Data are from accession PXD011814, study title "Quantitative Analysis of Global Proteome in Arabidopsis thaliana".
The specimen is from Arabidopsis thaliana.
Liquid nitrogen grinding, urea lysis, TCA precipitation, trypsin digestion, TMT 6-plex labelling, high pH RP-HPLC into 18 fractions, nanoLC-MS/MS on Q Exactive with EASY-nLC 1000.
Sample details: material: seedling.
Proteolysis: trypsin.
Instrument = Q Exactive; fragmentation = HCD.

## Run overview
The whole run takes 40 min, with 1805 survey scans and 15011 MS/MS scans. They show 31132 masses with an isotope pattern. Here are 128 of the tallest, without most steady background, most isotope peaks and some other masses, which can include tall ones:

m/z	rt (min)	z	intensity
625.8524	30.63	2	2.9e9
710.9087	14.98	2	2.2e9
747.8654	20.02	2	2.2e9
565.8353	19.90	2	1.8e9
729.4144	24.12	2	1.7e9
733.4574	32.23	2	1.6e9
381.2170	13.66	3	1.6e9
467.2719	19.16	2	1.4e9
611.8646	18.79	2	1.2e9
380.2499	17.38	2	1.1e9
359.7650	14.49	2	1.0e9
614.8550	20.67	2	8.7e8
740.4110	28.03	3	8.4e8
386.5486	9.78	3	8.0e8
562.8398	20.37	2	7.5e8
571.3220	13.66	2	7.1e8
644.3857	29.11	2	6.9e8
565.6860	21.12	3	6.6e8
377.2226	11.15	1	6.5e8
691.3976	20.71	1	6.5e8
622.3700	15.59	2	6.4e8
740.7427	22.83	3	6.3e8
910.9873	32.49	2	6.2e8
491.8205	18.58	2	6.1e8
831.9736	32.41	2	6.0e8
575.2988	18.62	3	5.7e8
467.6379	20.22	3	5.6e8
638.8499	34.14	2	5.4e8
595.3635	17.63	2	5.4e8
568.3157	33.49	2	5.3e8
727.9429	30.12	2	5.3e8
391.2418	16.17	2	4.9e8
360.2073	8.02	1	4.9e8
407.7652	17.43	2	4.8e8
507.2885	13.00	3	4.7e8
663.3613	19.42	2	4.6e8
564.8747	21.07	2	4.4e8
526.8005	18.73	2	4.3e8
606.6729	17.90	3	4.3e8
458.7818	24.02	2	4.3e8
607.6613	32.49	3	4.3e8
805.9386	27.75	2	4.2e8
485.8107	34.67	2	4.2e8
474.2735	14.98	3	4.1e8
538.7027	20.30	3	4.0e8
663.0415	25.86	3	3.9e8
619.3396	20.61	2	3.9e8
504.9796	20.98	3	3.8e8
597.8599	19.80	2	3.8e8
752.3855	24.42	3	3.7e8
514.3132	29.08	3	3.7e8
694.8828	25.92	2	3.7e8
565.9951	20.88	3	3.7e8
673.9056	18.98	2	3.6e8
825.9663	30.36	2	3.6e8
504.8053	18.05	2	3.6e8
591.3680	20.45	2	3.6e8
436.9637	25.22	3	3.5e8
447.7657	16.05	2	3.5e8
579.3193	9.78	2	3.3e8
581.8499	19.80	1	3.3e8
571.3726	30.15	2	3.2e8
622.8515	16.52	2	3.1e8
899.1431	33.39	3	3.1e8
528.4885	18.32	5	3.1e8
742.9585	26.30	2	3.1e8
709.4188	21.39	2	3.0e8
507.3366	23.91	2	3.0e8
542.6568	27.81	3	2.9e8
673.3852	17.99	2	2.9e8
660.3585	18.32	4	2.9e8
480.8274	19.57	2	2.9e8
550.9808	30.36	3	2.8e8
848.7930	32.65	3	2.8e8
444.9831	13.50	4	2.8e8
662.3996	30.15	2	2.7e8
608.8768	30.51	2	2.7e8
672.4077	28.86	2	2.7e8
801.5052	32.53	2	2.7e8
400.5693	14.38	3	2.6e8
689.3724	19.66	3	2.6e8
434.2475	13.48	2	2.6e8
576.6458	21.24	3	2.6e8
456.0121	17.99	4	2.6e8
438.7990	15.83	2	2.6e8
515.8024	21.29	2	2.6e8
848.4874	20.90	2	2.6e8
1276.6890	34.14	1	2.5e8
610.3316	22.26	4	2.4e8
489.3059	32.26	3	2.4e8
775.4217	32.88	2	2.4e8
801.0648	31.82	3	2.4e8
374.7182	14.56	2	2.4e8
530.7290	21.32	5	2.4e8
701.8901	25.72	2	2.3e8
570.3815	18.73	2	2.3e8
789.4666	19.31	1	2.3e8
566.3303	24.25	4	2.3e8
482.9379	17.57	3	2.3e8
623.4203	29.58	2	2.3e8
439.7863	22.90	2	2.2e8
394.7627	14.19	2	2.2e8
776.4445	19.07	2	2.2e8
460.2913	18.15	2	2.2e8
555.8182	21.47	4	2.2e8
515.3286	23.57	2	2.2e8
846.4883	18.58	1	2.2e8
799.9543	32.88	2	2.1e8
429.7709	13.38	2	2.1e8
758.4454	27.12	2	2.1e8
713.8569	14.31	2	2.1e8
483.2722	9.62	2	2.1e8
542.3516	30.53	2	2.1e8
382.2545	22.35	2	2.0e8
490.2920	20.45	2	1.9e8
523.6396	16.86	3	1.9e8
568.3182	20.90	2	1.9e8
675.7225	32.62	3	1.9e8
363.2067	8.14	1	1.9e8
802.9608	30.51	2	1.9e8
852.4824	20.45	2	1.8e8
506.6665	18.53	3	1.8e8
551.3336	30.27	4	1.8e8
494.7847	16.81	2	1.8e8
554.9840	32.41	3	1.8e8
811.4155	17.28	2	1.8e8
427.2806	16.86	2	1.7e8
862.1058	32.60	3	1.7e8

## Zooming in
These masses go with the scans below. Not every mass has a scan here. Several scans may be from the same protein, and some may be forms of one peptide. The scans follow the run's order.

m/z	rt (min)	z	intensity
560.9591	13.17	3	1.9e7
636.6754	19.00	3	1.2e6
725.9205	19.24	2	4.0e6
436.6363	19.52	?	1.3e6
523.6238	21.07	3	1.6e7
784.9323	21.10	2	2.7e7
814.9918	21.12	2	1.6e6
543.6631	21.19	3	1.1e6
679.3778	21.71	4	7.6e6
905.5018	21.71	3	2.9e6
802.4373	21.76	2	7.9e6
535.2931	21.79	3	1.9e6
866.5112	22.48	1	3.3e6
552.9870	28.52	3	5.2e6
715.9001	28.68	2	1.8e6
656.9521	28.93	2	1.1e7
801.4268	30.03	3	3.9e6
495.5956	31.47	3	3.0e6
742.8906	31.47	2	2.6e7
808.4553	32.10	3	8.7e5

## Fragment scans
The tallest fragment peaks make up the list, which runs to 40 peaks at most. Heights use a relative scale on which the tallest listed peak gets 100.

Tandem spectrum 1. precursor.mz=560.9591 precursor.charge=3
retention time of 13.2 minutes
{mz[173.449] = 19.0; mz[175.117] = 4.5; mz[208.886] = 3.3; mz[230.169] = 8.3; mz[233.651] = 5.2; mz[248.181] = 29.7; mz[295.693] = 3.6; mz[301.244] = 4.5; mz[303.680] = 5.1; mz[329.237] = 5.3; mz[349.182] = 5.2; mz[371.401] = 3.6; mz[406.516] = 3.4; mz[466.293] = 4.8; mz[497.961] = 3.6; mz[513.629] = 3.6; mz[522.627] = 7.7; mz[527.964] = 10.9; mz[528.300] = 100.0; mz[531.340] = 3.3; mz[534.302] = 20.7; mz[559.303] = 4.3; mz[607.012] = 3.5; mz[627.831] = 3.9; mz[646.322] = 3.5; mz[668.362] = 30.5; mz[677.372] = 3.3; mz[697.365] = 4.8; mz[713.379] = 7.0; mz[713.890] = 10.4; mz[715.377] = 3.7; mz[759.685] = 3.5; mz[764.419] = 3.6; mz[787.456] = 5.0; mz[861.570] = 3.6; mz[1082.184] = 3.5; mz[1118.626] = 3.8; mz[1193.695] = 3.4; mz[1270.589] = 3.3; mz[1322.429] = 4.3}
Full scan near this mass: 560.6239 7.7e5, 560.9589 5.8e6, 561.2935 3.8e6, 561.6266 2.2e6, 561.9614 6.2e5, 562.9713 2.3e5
Fragment assignments: no assignments
Proposed peptide: no reliable match

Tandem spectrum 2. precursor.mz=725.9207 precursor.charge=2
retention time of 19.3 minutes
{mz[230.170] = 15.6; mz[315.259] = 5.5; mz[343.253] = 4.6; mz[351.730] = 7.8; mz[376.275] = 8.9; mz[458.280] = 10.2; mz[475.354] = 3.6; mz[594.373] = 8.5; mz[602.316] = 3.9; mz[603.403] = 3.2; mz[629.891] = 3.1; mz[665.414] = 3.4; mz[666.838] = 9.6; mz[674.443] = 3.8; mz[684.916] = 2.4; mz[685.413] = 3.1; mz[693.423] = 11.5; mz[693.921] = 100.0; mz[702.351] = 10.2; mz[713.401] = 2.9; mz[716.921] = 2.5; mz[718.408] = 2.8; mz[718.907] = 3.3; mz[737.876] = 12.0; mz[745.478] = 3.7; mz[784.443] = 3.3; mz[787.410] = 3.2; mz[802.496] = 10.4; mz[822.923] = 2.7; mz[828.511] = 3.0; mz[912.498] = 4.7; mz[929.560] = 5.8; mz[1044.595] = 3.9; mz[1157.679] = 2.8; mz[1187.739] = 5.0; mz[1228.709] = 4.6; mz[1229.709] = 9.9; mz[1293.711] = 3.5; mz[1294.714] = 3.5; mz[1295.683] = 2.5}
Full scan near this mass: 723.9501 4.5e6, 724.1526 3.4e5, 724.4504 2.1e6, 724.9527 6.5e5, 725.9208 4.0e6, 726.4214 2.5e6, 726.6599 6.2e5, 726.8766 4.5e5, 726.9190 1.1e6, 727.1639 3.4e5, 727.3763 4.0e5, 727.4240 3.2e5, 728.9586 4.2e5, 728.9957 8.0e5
Fragment assignments: intact tag (230.17), a1 (315.26), b1 (343.25), y1 (376.28), b2 (458.28), y2 (475.35), y3 (603.40), y4 (674.44), prec-CH4SO²⁺ (693.92), b5-CH4SO (713.40), prec-H2O²⁺ (716.92), y5 (745.48), b6-CH4SO (784.44), y6-CH4SO (828.51), b7-CH4SO (912.50), y7-CH4SO (929.56), y8-CH4SO (1044.60)
Proposed peptide: [TMT6plex]-LDTM[Oxidation]AAQVK[TMT6plex] (90%)

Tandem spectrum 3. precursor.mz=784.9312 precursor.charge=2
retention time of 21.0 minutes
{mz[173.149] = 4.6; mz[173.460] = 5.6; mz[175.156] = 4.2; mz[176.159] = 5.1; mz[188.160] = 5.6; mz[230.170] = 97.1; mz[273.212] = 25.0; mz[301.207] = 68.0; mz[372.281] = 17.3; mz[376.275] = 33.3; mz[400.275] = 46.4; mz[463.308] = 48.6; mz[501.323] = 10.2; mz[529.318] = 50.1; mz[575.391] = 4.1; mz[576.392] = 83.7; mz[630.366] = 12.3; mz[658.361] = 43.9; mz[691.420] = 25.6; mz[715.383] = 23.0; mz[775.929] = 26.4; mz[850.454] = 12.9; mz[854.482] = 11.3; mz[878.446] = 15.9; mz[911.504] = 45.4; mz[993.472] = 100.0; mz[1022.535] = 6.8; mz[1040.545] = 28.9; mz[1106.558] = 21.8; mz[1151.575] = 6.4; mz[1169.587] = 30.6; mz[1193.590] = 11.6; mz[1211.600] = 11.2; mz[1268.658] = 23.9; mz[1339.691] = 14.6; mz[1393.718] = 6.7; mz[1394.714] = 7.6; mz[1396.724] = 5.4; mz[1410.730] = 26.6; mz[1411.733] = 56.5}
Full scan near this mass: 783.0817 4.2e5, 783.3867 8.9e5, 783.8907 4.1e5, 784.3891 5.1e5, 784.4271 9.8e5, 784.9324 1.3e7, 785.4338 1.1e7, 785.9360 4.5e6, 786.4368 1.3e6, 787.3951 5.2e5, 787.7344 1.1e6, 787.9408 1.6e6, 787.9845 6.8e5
Fragment assignments: intact tag (230.17), a1 (273.21), b1 (301.21), a2 (372.28), y1 (376.28), b2 (400.28), y2 (463.31), a3 (501.32), b3 (529.32), y3 (576.39), a4 (630.37), b4 (658.36), y4 (691.42), b5 (715.38), prec-H2O²⁺ (775.93), a6 (850.45), y5 (854.48), b6 (878.45), y6 (911.50), b7 (993.47), y7-H2O (1022.54), y7 (1040.55), b8 (1106.56), y8-H2O (1151.58), y8 (1169.59), b9 (1193.59), y9 (1268.66)
Proposed peptide: [TMT6plex]-AVEEGYDISK[TMT6plex] (99%)

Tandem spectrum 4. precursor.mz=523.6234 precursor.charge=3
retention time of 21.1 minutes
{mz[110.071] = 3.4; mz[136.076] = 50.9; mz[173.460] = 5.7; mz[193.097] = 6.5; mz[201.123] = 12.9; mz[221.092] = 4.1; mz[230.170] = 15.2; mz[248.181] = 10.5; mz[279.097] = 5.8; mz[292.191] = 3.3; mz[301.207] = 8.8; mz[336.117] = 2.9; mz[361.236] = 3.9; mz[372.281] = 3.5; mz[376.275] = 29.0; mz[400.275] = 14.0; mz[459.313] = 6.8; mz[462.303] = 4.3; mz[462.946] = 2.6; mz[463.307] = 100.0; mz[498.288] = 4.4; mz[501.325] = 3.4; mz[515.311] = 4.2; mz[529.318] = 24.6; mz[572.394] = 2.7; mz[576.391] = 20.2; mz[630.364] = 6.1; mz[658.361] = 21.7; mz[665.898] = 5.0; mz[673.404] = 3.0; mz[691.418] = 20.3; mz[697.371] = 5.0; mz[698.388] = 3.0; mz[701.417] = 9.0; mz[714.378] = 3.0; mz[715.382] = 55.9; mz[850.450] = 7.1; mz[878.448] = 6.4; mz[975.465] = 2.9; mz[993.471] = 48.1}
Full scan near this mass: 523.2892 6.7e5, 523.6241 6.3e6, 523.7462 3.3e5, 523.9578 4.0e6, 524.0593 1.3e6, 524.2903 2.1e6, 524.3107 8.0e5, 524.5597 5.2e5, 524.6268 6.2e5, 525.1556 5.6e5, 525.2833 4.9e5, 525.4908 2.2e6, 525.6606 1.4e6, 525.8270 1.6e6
Same neutral mass as scan 3, in a different charge state and at about the same time. Shared peaks include that scan's b4, b5, b6, b7, y1, y2, y3 and y4.
Fragment assignments: immonium Y (136.08), internal GY-CO (193.10), internal IS (201.12), internal GY (221.09), intact tag (230.17), internal YD (279.10), b1 (301.21), internal GYD (336.12), a2 (372.28), y1 (376.28), b2 (400.28), y2 (463.31), a3 (501.33), b3 (529.32), y3 (576.39), a4 (630.36), b4 (658.36), y4-H2O (673.40), y4 (691.42), b5-H2O (697.37), b5 (715.38), a6 (850.45), b6 (878.45), b7-H2O (975.47), b7 (993.47)
Proposed peptide: [TMT6plex]-AVEEGYDISK[TMT6plex] (99%)

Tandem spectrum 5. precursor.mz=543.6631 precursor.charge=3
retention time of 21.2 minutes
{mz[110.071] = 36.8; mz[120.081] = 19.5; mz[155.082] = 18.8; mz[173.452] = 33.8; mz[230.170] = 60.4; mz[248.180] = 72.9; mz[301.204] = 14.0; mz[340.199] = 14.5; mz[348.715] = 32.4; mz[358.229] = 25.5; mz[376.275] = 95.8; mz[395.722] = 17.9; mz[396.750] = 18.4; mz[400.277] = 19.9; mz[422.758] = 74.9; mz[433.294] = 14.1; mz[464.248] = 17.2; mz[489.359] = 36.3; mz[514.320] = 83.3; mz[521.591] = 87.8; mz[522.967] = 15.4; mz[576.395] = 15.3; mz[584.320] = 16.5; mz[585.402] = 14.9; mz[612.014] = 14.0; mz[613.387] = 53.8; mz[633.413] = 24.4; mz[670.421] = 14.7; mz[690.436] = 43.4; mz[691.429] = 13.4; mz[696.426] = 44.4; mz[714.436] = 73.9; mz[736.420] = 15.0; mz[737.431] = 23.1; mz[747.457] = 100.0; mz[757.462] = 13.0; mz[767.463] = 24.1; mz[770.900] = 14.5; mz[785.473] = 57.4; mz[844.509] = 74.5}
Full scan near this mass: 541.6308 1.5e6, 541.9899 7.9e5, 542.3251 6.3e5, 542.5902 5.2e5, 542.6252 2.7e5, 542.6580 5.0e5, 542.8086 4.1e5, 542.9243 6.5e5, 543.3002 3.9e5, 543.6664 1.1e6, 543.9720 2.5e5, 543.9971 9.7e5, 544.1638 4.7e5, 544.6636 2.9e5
Fragment assignments: internal PG (155.08), intact tag (230.17), b1 (301.20), y1 (376.28), b2 (400.28), y7²⁺ (422.76), y2 (489.36), b3 (514.32), y3 (576.40), b4 (613.39), y4 (633.41), y5 (690.44), b5-H2O (696.43), b5 (714.44), y6 (747.46), b6-H2O (767.46), b6 (785.47), y7 (844.51)
Proposed peptide: [TMT6plex]-AVNVTAPGGGSLK[TMT6plex] (99%)

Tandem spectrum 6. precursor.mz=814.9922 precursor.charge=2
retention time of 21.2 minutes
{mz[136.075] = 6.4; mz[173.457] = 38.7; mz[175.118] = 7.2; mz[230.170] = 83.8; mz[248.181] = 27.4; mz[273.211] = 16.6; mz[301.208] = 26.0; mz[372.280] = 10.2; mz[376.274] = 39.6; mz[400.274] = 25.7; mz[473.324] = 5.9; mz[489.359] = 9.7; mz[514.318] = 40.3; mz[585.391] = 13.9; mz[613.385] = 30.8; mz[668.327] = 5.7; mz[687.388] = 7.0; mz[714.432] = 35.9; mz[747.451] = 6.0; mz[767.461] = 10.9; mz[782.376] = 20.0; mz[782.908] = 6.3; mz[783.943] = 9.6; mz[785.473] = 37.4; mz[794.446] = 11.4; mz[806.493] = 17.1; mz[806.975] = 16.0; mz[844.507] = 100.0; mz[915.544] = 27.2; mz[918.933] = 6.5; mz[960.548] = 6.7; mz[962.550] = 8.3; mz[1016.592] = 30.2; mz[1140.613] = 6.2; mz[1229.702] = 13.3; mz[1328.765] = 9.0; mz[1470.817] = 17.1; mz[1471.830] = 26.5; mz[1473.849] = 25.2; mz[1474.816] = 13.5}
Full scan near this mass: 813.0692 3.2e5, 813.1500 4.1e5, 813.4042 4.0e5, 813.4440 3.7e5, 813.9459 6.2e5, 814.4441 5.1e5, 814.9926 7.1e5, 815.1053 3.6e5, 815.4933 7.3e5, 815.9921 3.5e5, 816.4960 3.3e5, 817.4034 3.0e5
The same neutral mass as scan 5, at another charge and at about the same time. Shared peaks include that scan's b3, b4, b5, b6, y1, y2, y6 and y7.
Fragment assignments: intact tag (230.17), a1 (273.21), b1 (301.21), a2 (372.28), y1 (376.27), b2 (400.27), y2 (489.36), b3 (514.32), a4 (585.39), b4 (613.39), b5 (714.43), y6 (747.45), b6-H2O (767.46), b6 (785.47), y7 (844.51), y8 (915.54), y9 (1016.59), b11 (1140.61), y11 (1229.70), y12 (1328.77)
Proposed peptide: [TMT6plex]-AVNVTAPGGGSLK[TMT6plex] (99%)

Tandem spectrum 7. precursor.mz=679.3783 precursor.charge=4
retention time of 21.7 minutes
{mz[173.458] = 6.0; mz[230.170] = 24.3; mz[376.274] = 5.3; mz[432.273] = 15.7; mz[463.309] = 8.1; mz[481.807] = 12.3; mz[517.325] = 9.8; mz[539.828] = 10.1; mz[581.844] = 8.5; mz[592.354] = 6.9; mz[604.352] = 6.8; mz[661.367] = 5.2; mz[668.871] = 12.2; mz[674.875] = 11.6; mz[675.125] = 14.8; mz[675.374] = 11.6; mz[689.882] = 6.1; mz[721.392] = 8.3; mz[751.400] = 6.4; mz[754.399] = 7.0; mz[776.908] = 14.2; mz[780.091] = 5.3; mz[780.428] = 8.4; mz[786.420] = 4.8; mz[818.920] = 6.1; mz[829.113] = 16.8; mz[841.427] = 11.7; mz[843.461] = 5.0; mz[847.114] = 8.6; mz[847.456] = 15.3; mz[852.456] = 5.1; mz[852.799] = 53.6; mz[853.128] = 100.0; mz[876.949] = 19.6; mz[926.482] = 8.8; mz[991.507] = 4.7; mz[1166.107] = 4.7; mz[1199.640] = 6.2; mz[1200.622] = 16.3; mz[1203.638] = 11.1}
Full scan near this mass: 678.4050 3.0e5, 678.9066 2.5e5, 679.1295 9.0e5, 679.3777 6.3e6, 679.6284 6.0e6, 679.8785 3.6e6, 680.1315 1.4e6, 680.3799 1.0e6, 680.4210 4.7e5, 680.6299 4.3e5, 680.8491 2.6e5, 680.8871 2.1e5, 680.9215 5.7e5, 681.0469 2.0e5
Fragment assignments: intact tag (230.17), y1 (376.27), b3²⁺ (432.27), y2 (463.31), b4²⁺ (481.81), b5²⁺ (517.33), y5²⁺ (539.83), b6²⁺ (581.84), y3 (592.35), y6²⁺ (604.35), y7²⁺ (668.87), prec-H2O⁴⁺ (674.88), prec-NH3⁴⁺ (675.13), prec-NH3⁴⁺ 13C (675.37), b8²⁺ (689.88), y4 (721.39), b13³⁺ (751.40), b9²⁺ (754.40), y9²⁺ (776.91), y14³⁺ (780.09), y14³⁺ 13C (780.43), b10²⁺ (818.92), y10²⁺ (841.43), y11²⁺ (876.95), y12²⁺ (926.48)
Proposed peptide: [TMT6plex]-FK[TMT6plex]EVAESEEEK[TMT6plex]EESK[TMT6plex] (99%)

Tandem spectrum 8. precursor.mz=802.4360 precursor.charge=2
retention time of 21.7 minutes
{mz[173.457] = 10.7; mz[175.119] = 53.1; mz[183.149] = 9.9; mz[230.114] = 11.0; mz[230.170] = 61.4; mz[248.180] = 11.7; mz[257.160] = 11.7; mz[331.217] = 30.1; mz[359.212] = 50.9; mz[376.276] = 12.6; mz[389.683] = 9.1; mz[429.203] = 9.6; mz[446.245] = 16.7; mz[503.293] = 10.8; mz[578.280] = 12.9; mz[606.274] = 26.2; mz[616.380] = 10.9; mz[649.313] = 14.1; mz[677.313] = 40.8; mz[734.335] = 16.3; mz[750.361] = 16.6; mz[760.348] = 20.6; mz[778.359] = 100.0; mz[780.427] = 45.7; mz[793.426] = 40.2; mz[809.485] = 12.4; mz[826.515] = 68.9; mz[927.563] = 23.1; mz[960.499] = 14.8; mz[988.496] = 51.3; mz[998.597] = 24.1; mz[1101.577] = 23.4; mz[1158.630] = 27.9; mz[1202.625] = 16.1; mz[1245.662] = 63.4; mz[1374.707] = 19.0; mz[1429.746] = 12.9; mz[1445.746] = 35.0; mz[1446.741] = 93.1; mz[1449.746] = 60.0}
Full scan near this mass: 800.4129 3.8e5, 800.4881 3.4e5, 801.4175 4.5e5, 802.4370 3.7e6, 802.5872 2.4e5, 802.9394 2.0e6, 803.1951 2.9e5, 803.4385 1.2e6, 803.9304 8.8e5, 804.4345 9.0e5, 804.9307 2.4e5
Fragment assignments: y1 (175.12), internal TQ (230.11), intact tag (230.17), y2-NH3 (257.16), a1 (331.22), b1 (359.21), b2 (446.25), y4 (503.29), a3 (578.28), b3 (606.27), y5 (616.38), a4 (649.31), b4 (677.31), a5 (750.36), b5-H2O (760.35), b5 (778.36), prec-H2O²⁺ (793.43), y7-NH3 (809.49), y7 (826.52), y8 (927.56), a7 (960.50), b7 (988.50), y9 (998.60), b8 (1101.58), y10 (1158.63), b9 (1202.63), y11 (1245.66), b11 (1429.75)
Proposed peptide: [TMT6plex]-ESC[Carbamidomethyl]ATPILTQVR (99%)

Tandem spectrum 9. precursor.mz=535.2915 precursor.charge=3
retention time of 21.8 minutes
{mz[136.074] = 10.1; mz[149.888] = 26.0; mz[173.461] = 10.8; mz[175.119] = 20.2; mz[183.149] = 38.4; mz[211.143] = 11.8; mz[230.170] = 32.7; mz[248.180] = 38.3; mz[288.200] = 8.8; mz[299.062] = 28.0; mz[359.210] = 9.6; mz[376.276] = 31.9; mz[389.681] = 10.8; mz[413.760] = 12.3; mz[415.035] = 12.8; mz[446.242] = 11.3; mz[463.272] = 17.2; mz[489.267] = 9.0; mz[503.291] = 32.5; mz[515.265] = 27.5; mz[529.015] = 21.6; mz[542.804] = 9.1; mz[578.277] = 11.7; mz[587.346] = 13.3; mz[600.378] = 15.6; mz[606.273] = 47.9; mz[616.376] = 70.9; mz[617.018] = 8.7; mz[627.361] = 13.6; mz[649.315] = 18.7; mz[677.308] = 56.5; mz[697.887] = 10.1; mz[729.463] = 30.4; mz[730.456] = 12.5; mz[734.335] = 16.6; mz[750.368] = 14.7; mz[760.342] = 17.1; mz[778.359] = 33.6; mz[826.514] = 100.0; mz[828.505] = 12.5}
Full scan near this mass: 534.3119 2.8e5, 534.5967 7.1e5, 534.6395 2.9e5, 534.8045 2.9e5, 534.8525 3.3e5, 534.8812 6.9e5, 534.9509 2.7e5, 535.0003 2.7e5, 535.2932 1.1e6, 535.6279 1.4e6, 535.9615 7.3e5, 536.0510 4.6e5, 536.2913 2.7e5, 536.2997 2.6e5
Same neutral mass as scan 8, at another charge and at about the same time. The peaks in common include scan 8's b2, b3, b4, b5, y1, y4, y5 and y7.
Fragment assignments: y1 (175.12), internal PI-CO (183.15), internal PI (211.14), intact tag (230.17), b1 (359.21), y7²⁺ (413.76), b2 (446.24), y4 (503.29), a3 (578.28), b3 (606.27), y5 (616.38), a4 (649.32), b4 (677.31), y6 (729.46), a5 (750.37), b5-H2O (760.34), b5 (778.36), y7 (826.51)
Proposed peptide: [TMT6plex]-ESC[Carbamidomethyl]ATPILTQVR (99%)

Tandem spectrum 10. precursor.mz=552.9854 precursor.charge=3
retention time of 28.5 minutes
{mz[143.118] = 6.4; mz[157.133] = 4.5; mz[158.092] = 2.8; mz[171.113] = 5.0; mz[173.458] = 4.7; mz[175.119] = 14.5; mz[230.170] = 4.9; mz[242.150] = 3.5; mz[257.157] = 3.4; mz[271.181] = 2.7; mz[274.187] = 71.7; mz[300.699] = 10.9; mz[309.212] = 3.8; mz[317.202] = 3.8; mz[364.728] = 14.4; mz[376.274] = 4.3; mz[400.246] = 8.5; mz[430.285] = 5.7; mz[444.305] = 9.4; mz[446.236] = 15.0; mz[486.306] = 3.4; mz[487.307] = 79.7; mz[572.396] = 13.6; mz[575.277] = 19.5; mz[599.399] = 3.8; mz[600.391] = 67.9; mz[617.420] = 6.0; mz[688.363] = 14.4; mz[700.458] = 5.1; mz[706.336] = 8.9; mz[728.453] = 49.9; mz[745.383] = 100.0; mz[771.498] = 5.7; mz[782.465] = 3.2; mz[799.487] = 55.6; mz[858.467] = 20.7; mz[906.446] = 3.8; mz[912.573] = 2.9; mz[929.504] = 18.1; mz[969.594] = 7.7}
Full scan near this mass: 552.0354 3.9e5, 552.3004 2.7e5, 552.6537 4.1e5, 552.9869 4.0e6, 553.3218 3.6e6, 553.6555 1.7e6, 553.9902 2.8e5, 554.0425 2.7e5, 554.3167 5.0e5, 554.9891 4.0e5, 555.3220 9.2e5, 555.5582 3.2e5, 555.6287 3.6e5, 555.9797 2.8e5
Fragment assignments: internal LG-CO (143.12), y1-NH3 (158.09), internal LG (171.11), y1 (175.12), intact tag (230.17), internal IQ (242.15), y2 (274.19), b1 (317.20), b2 (430.29), y4 (446.24), b3 (487.31), a4 (572.40), y5 (575.28), b4 (600.39), y6 (688.36), a5 (700.46), b5 (728.45), y7 (745.38), b6-NH3 (782.47), b6 (799.49), y8 (858.47), b7 (912.57), y9 (929.50), b8 (969.59)
Proposed peptide: [TMT6plex]-SLGIQAIGLEGDVR (99%)

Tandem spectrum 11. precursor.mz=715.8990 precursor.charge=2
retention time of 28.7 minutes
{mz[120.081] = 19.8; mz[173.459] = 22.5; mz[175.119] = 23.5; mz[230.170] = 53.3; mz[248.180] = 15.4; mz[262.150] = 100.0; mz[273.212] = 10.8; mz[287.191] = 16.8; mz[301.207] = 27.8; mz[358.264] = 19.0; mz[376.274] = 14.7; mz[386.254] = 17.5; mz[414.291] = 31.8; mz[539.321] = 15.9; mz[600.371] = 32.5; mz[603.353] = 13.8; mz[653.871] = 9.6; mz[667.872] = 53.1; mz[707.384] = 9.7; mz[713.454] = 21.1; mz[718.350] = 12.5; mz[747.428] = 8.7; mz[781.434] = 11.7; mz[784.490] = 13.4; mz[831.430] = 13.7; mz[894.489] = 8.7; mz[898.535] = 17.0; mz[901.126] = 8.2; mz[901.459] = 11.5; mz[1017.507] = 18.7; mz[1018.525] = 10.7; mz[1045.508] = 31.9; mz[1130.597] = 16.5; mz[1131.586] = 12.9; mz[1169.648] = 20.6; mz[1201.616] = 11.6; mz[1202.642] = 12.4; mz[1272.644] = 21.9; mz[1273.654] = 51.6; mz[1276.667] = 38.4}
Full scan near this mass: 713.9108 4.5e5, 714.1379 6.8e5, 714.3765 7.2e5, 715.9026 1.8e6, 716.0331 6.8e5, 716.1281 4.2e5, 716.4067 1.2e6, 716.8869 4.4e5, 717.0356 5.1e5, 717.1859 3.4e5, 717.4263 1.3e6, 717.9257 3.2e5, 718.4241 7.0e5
Fragment assignments: y1 (175.12), intact tag (230.17), y2 (262.15), a1 (273.21), b1 (301.21), b2 (414.29), b3 (600.37), prec-NH3²⁺ (707.38), b4 (713.45), y7 (718.35), b5 (784.49), y8 (831.43), b6 (898.54), y9 (1017.51), y10 (1130.60), b9 (1169.65)
Proposed peptide: [TMT6plex]-ALWIANVGDSR (99%)

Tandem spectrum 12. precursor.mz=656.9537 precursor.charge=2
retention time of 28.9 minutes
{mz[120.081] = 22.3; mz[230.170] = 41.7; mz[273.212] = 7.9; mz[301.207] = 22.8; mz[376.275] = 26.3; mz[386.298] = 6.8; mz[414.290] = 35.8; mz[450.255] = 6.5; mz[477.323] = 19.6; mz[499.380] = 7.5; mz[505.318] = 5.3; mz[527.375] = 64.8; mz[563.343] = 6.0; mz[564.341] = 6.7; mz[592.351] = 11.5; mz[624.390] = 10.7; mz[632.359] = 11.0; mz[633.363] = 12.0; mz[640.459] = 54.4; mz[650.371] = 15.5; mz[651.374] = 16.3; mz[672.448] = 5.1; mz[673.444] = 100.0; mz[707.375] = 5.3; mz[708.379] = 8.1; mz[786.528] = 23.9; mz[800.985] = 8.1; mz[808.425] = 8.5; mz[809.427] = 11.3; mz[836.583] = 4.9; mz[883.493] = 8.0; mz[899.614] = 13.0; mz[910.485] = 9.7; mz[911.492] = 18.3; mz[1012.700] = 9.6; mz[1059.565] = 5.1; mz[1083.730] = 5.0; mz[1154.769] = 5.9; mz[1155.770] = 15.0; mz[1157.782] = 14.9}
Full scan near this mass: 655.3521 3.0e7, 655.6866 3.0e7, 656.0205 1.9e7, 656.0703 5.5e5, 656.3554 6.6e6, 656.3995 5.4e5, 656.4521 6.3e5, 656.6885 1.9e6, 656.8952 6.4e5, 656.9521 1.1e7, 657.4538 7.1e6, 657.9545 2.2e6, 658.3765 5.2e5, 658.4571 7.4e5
Fragment assignments: intact tag (230.17), a1 (273.21), b1 (301.21), y1 (376.28), a2 (386.30), b2 (414.29), y2 (477.32), a3 (499.38), b3 (527.38), b4 (640.46), y4 (673.44), y5 (786.53), b6 (836.58), y6 (899.61), y7 (1012.70)
Proposed peptide: [TMT6plex]-ALLLPVTK[TMT6plex] (99%)

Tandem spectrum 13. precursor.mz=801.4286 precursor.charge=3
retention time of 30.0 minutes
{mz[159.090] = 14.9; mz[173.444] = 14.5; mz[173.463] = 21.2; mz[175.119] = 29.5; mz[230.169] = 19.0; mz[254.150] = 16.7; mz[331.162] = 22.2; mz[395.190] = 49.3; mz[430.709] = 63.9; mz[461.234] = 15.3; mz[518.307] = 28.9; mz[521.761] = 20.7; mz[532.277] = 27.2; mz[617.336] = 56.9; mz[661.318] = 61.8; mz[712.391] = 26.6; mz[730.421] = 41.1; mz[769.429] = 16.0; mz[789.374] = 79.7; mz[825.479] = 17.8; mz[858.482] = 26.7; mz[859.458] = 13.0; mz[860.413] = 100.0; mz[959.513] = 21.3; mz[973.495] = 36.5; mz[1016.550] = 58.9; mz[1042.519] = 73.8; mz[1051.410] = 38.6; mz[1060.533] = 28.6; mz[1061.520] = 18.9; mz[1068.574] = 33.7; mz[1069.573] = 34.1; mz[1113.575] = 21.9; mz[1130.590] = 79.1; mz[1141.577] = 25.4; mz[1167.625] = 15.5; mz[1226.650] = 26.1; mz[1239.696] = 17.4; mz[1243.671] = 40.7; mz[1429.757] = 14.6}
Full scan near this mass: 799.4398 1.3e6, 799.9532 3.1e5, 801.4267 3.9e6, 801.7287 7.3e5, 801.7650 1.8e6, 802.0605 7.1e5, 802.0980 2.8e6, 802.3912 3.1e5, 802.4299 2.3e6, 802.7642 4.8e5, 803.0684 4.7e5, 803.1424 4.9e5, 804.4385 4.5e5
Fragment assignments: y1 (175.12), intact tag (230.17), b2 (461.23), b3 (532.28), y6 (617.34), b4 (661.32), y7 (730.42), b5 (789.37), y8 (858.48), b6 (860.41), y9 (959.51), b7 (973.50), y10 (1016.55), b8-H2O (1042.52), b8 (1060.53), y11-NH3 (1113.58), y11 (1130.59), b9-H2O (1141.58), y12-NH3 (1226.65), y12 (1243.67), y14 (1429.76)
Proposed peptide: [TMT6plex]-AC[Carbamidomethyl]AEQALSVLNGTQLGGQSIR (99%)

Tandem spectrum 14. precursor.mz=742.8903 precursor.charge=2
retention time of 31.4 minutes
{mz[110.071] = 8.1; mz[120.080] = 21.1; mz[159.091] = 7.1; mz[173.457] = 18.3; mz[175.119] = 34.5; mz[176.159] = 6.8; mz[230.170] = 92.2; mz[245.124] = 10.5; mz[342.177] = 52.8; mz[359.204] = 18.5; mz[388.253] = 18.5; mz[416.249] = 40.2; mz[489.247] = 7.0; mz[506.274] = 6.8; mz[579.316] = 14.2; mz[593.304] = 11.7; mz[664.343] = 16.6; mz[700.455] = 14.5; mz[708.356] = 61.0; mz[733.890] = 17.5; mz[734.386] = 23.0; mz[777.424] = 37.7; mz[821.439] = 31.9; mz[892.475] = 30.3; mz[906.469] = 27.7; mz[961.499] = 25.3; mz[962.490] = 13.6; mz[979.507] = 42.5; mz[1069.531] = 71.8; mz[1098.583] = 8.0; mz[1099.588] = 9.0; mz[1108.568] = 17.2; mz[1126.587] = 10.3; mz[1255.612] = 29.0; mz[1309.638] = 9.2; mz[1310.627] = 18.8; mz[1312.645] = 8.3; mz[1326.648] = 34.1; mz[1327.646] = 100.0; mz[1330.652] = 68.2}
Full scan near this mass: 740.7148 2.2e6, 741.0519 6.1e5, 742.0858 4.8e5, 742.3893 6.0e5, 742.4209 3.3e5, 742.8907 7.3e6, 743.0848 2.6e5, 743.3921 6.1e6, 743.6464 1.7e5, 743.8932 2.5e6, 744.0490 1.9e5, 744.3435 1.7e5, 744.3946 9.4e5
Fragment assignments: immonium F (120.08), immonium W (159.09), y1 (175.12), intact tag (230.17), y2-NH3 (245.12), y3-NH3 (342.18), y3 (359.20), a1 (388.25), b1 (416.25), y4-NH3 (489.25), y4 (506.27), b2 (579.32), y5 (593.30), y6 (664.34), b3 (708.36), prec-H2O²⁺ (733.89), prec-H2O²⁺ 13C (734.39), y7 (777.42), b4 (821.44), b5 (892.48), y8 (906.47), b6-H2O (961.50), b6 (979.51), y9 (1069.53), a7 (1098.58), a7 13C (1099.59), b7-H2O (1108.57), b7 (1126.59)
Proposed peptide: [TMT6plex]-WYEIASFPSR (99%)

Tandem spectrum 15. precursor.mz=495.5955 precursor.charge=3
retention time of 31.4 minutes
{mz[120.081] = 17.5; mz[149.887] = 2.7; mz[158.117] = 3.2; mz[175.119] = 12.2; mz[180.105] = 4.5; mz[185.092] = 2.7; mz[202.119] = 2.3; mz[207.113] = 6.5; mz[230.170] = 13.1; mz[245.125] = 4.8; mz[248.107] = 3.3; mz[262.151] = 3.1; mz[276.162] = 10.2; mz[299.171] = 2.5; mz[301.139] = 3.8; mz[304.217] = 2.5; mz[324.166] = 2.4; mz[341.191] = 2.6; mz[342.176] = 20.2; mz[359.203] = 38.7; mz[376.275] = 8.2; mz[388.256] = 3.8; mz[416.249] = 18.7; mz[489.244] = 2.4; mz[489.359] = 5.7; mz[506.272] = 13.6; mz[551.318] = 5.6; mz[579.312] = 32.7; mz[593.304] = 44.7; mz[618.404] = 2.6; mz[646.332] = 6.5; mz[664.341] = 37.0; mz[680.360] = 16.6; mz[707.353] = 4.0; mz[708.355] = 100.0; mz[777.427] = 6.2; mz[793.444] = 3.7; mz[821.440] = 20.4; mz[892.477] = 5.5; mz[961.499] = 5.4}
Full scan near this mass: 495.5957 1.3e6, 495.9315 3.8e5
Same neutral mass as scan 14, in a different charge state and at about the same time. Recurring here: scan 14's b4, b5, y1, y3, y4, y5, y6 and y7.
Fragment assignments: immonium F (120.08), y1 (175.12), y3²⁺ (180.11), internal PS (185.09), intact tag (230.17), y2-NH3 (245.13), y2 (262.15), y3-H2O (341.19), y3-NH3 (342.18), y3 (359.20), a1 (388.26), b1 (416.25), y4-NH3 (489.24), y4 (506.27), a2 (551.32), b2 (579.31), y5 (593.30), y6-H2O (646.33), y6 (664.34), a3 (680.36), b3 (708.36), y7 (777.43), a4 (793.44), b4 (821.44), b5 (892.48), b6-H2O (961.50)
Proposed peptide: [TMT6plex]-WYEIASFPSR (99%)

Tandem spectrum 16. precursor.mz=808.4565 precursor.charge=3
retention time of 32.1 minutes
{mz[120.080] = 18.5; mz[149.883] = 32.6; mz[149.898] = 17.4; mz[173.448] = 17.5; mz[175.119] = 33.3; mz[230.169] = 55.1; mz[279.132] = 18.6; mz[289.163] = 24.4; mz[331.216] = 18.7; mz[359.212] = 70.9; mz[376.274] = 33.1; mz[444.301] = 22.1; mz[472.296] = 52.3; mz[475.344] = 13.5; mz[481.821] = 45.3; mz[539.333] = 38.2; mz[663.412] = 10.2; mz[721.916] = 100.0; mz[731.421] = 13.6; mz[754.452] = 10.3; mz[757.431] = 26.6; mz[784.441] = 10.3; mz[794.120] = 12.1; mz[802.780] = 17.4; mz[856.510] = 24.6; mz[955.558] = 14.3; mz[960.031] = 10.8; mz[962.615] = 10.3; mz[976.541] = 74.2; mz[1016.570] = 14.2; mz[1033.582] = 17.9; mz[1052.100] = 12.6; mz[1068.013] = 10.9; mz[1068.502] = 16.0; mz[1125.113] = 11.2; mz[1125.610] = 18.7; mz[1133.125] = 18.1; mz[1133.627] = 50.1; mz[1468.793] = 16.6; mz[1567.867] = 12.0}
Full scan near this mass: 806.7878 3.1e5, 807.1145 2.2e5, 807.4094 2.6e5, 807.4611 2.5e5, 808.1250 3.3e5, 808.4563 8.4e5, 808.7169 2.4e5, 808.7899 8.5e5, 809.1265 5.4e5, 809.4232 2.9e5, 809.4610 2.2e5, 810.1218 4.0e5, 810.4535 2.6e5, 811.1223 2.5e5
Fragment assignments: immonium F (120.08), y1 (175.12), intact tag (230.17), a1 (331.22), b1 (359.21), a2 (444.30), b2 (472.30), y6²⁺ (481.82), y7²⁺ (539.33), b5 (757.43), y11²⁺ (784.44), prec-NH3³⁺ (802.78), b6 (856.51), b7 (955.56), y15²⁺ (976.54), b16²⁺ (1125.11), b16²⁺ 13C (1125.61), y10 (1468.79), y11 (1567.87)
Proposed peptide: [TMT6plex]-EIPSTVVFEDDK[TMT6plex]VLAFR (99%)

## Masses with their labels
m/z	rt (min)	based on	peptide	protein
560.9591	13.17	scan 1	no label	-
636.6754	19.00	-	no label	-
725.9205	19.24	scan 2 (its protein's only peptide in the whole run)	[TMT6plex]-LDTM[Oxidation]AAQVK[TMT6plex]	SDH6 (rests on one peptide)
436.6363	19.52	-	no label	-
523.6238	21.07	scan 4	[TMT6plex]-AVEEGYDISK[TMT6plex]	TIL
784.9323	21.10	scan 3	[TMT6plex]-AVEEGYDISK[TMT6plex]	TIL
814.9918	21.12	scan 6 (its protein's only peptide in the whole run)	[TMT6plex]-AVNVTAPGGGSLK[TMT6plex]	CSP1 (rests on one peptide)
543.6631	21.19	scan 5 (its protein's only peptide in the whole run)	[TMT6plex]-AVNVTAPGGGSLK[TMT6plex]	CSP1 (rests on one peptide)
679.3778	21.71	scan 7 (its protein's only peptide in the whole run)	[TMT6plex]-FK[TMT6plex]EVAESEEEK[TMT6plex]EESK[TMT6plex]	RANBP1A (or a close relative) (rests on one peptide)
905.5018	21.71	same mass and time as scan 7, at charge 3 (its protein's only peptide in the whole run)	[TMT6plex]-FK[TMT6plex]EVAESEEEK[TMT6plex]EESK[TMT6plex]	RANBP1A (or a close relative) (rests on one peptide)
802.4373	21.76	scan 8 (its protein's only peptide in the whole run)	[TMT6plex]-ESC[Carbamidomethyl]ATPILTQVR	APE1 (rests on one peptide)
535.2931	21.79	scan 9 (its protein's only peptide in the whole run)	[TMT6plex]-ESC[Carbamidomethyl]ATPILTQVR	APE1 (rests on one peptide)
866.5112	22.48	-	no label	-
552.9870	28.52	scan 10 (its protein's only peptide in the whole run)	[TMT6plex]-SLGIQAIGLEGDVR	At3g12800 (rests on one peptide)
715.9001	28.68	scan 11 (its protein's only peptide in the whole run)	[TMT6plex]-ALWIANVGDSR	At1g78200 (rests on one peptide)
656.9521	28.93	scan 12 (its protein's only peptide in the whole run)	[TMT6plex]-ALLLPVTK[TMT6plex]	hypothetical protein (A0A7G2DQB0) (rests on one peptide)
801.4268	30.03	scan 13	[TMT6plex]-AC[Carbamidomethyl]AEQALSVLNGTQLGGQSIR	RBP45C
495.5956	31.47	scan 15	[TMT6plex]-WYEIASFPSR	TIL
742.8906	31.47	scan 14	[TMT6plex]-WYEIASFPSR	TIL
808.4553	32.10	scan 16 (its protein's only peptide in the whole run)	[TMT6plex]-EIPSTVVFEDDK[TMT6plex]VLAFR	HINT1 (rests on one peptide)

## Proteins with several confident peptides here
- Scans 3, 4, 14 and 15: 2 peptides of Temperature-induced lipocalin-1 (TIL, Q9FGT8). These scans cover residues 22-31 and 145-154 of its 186 residues.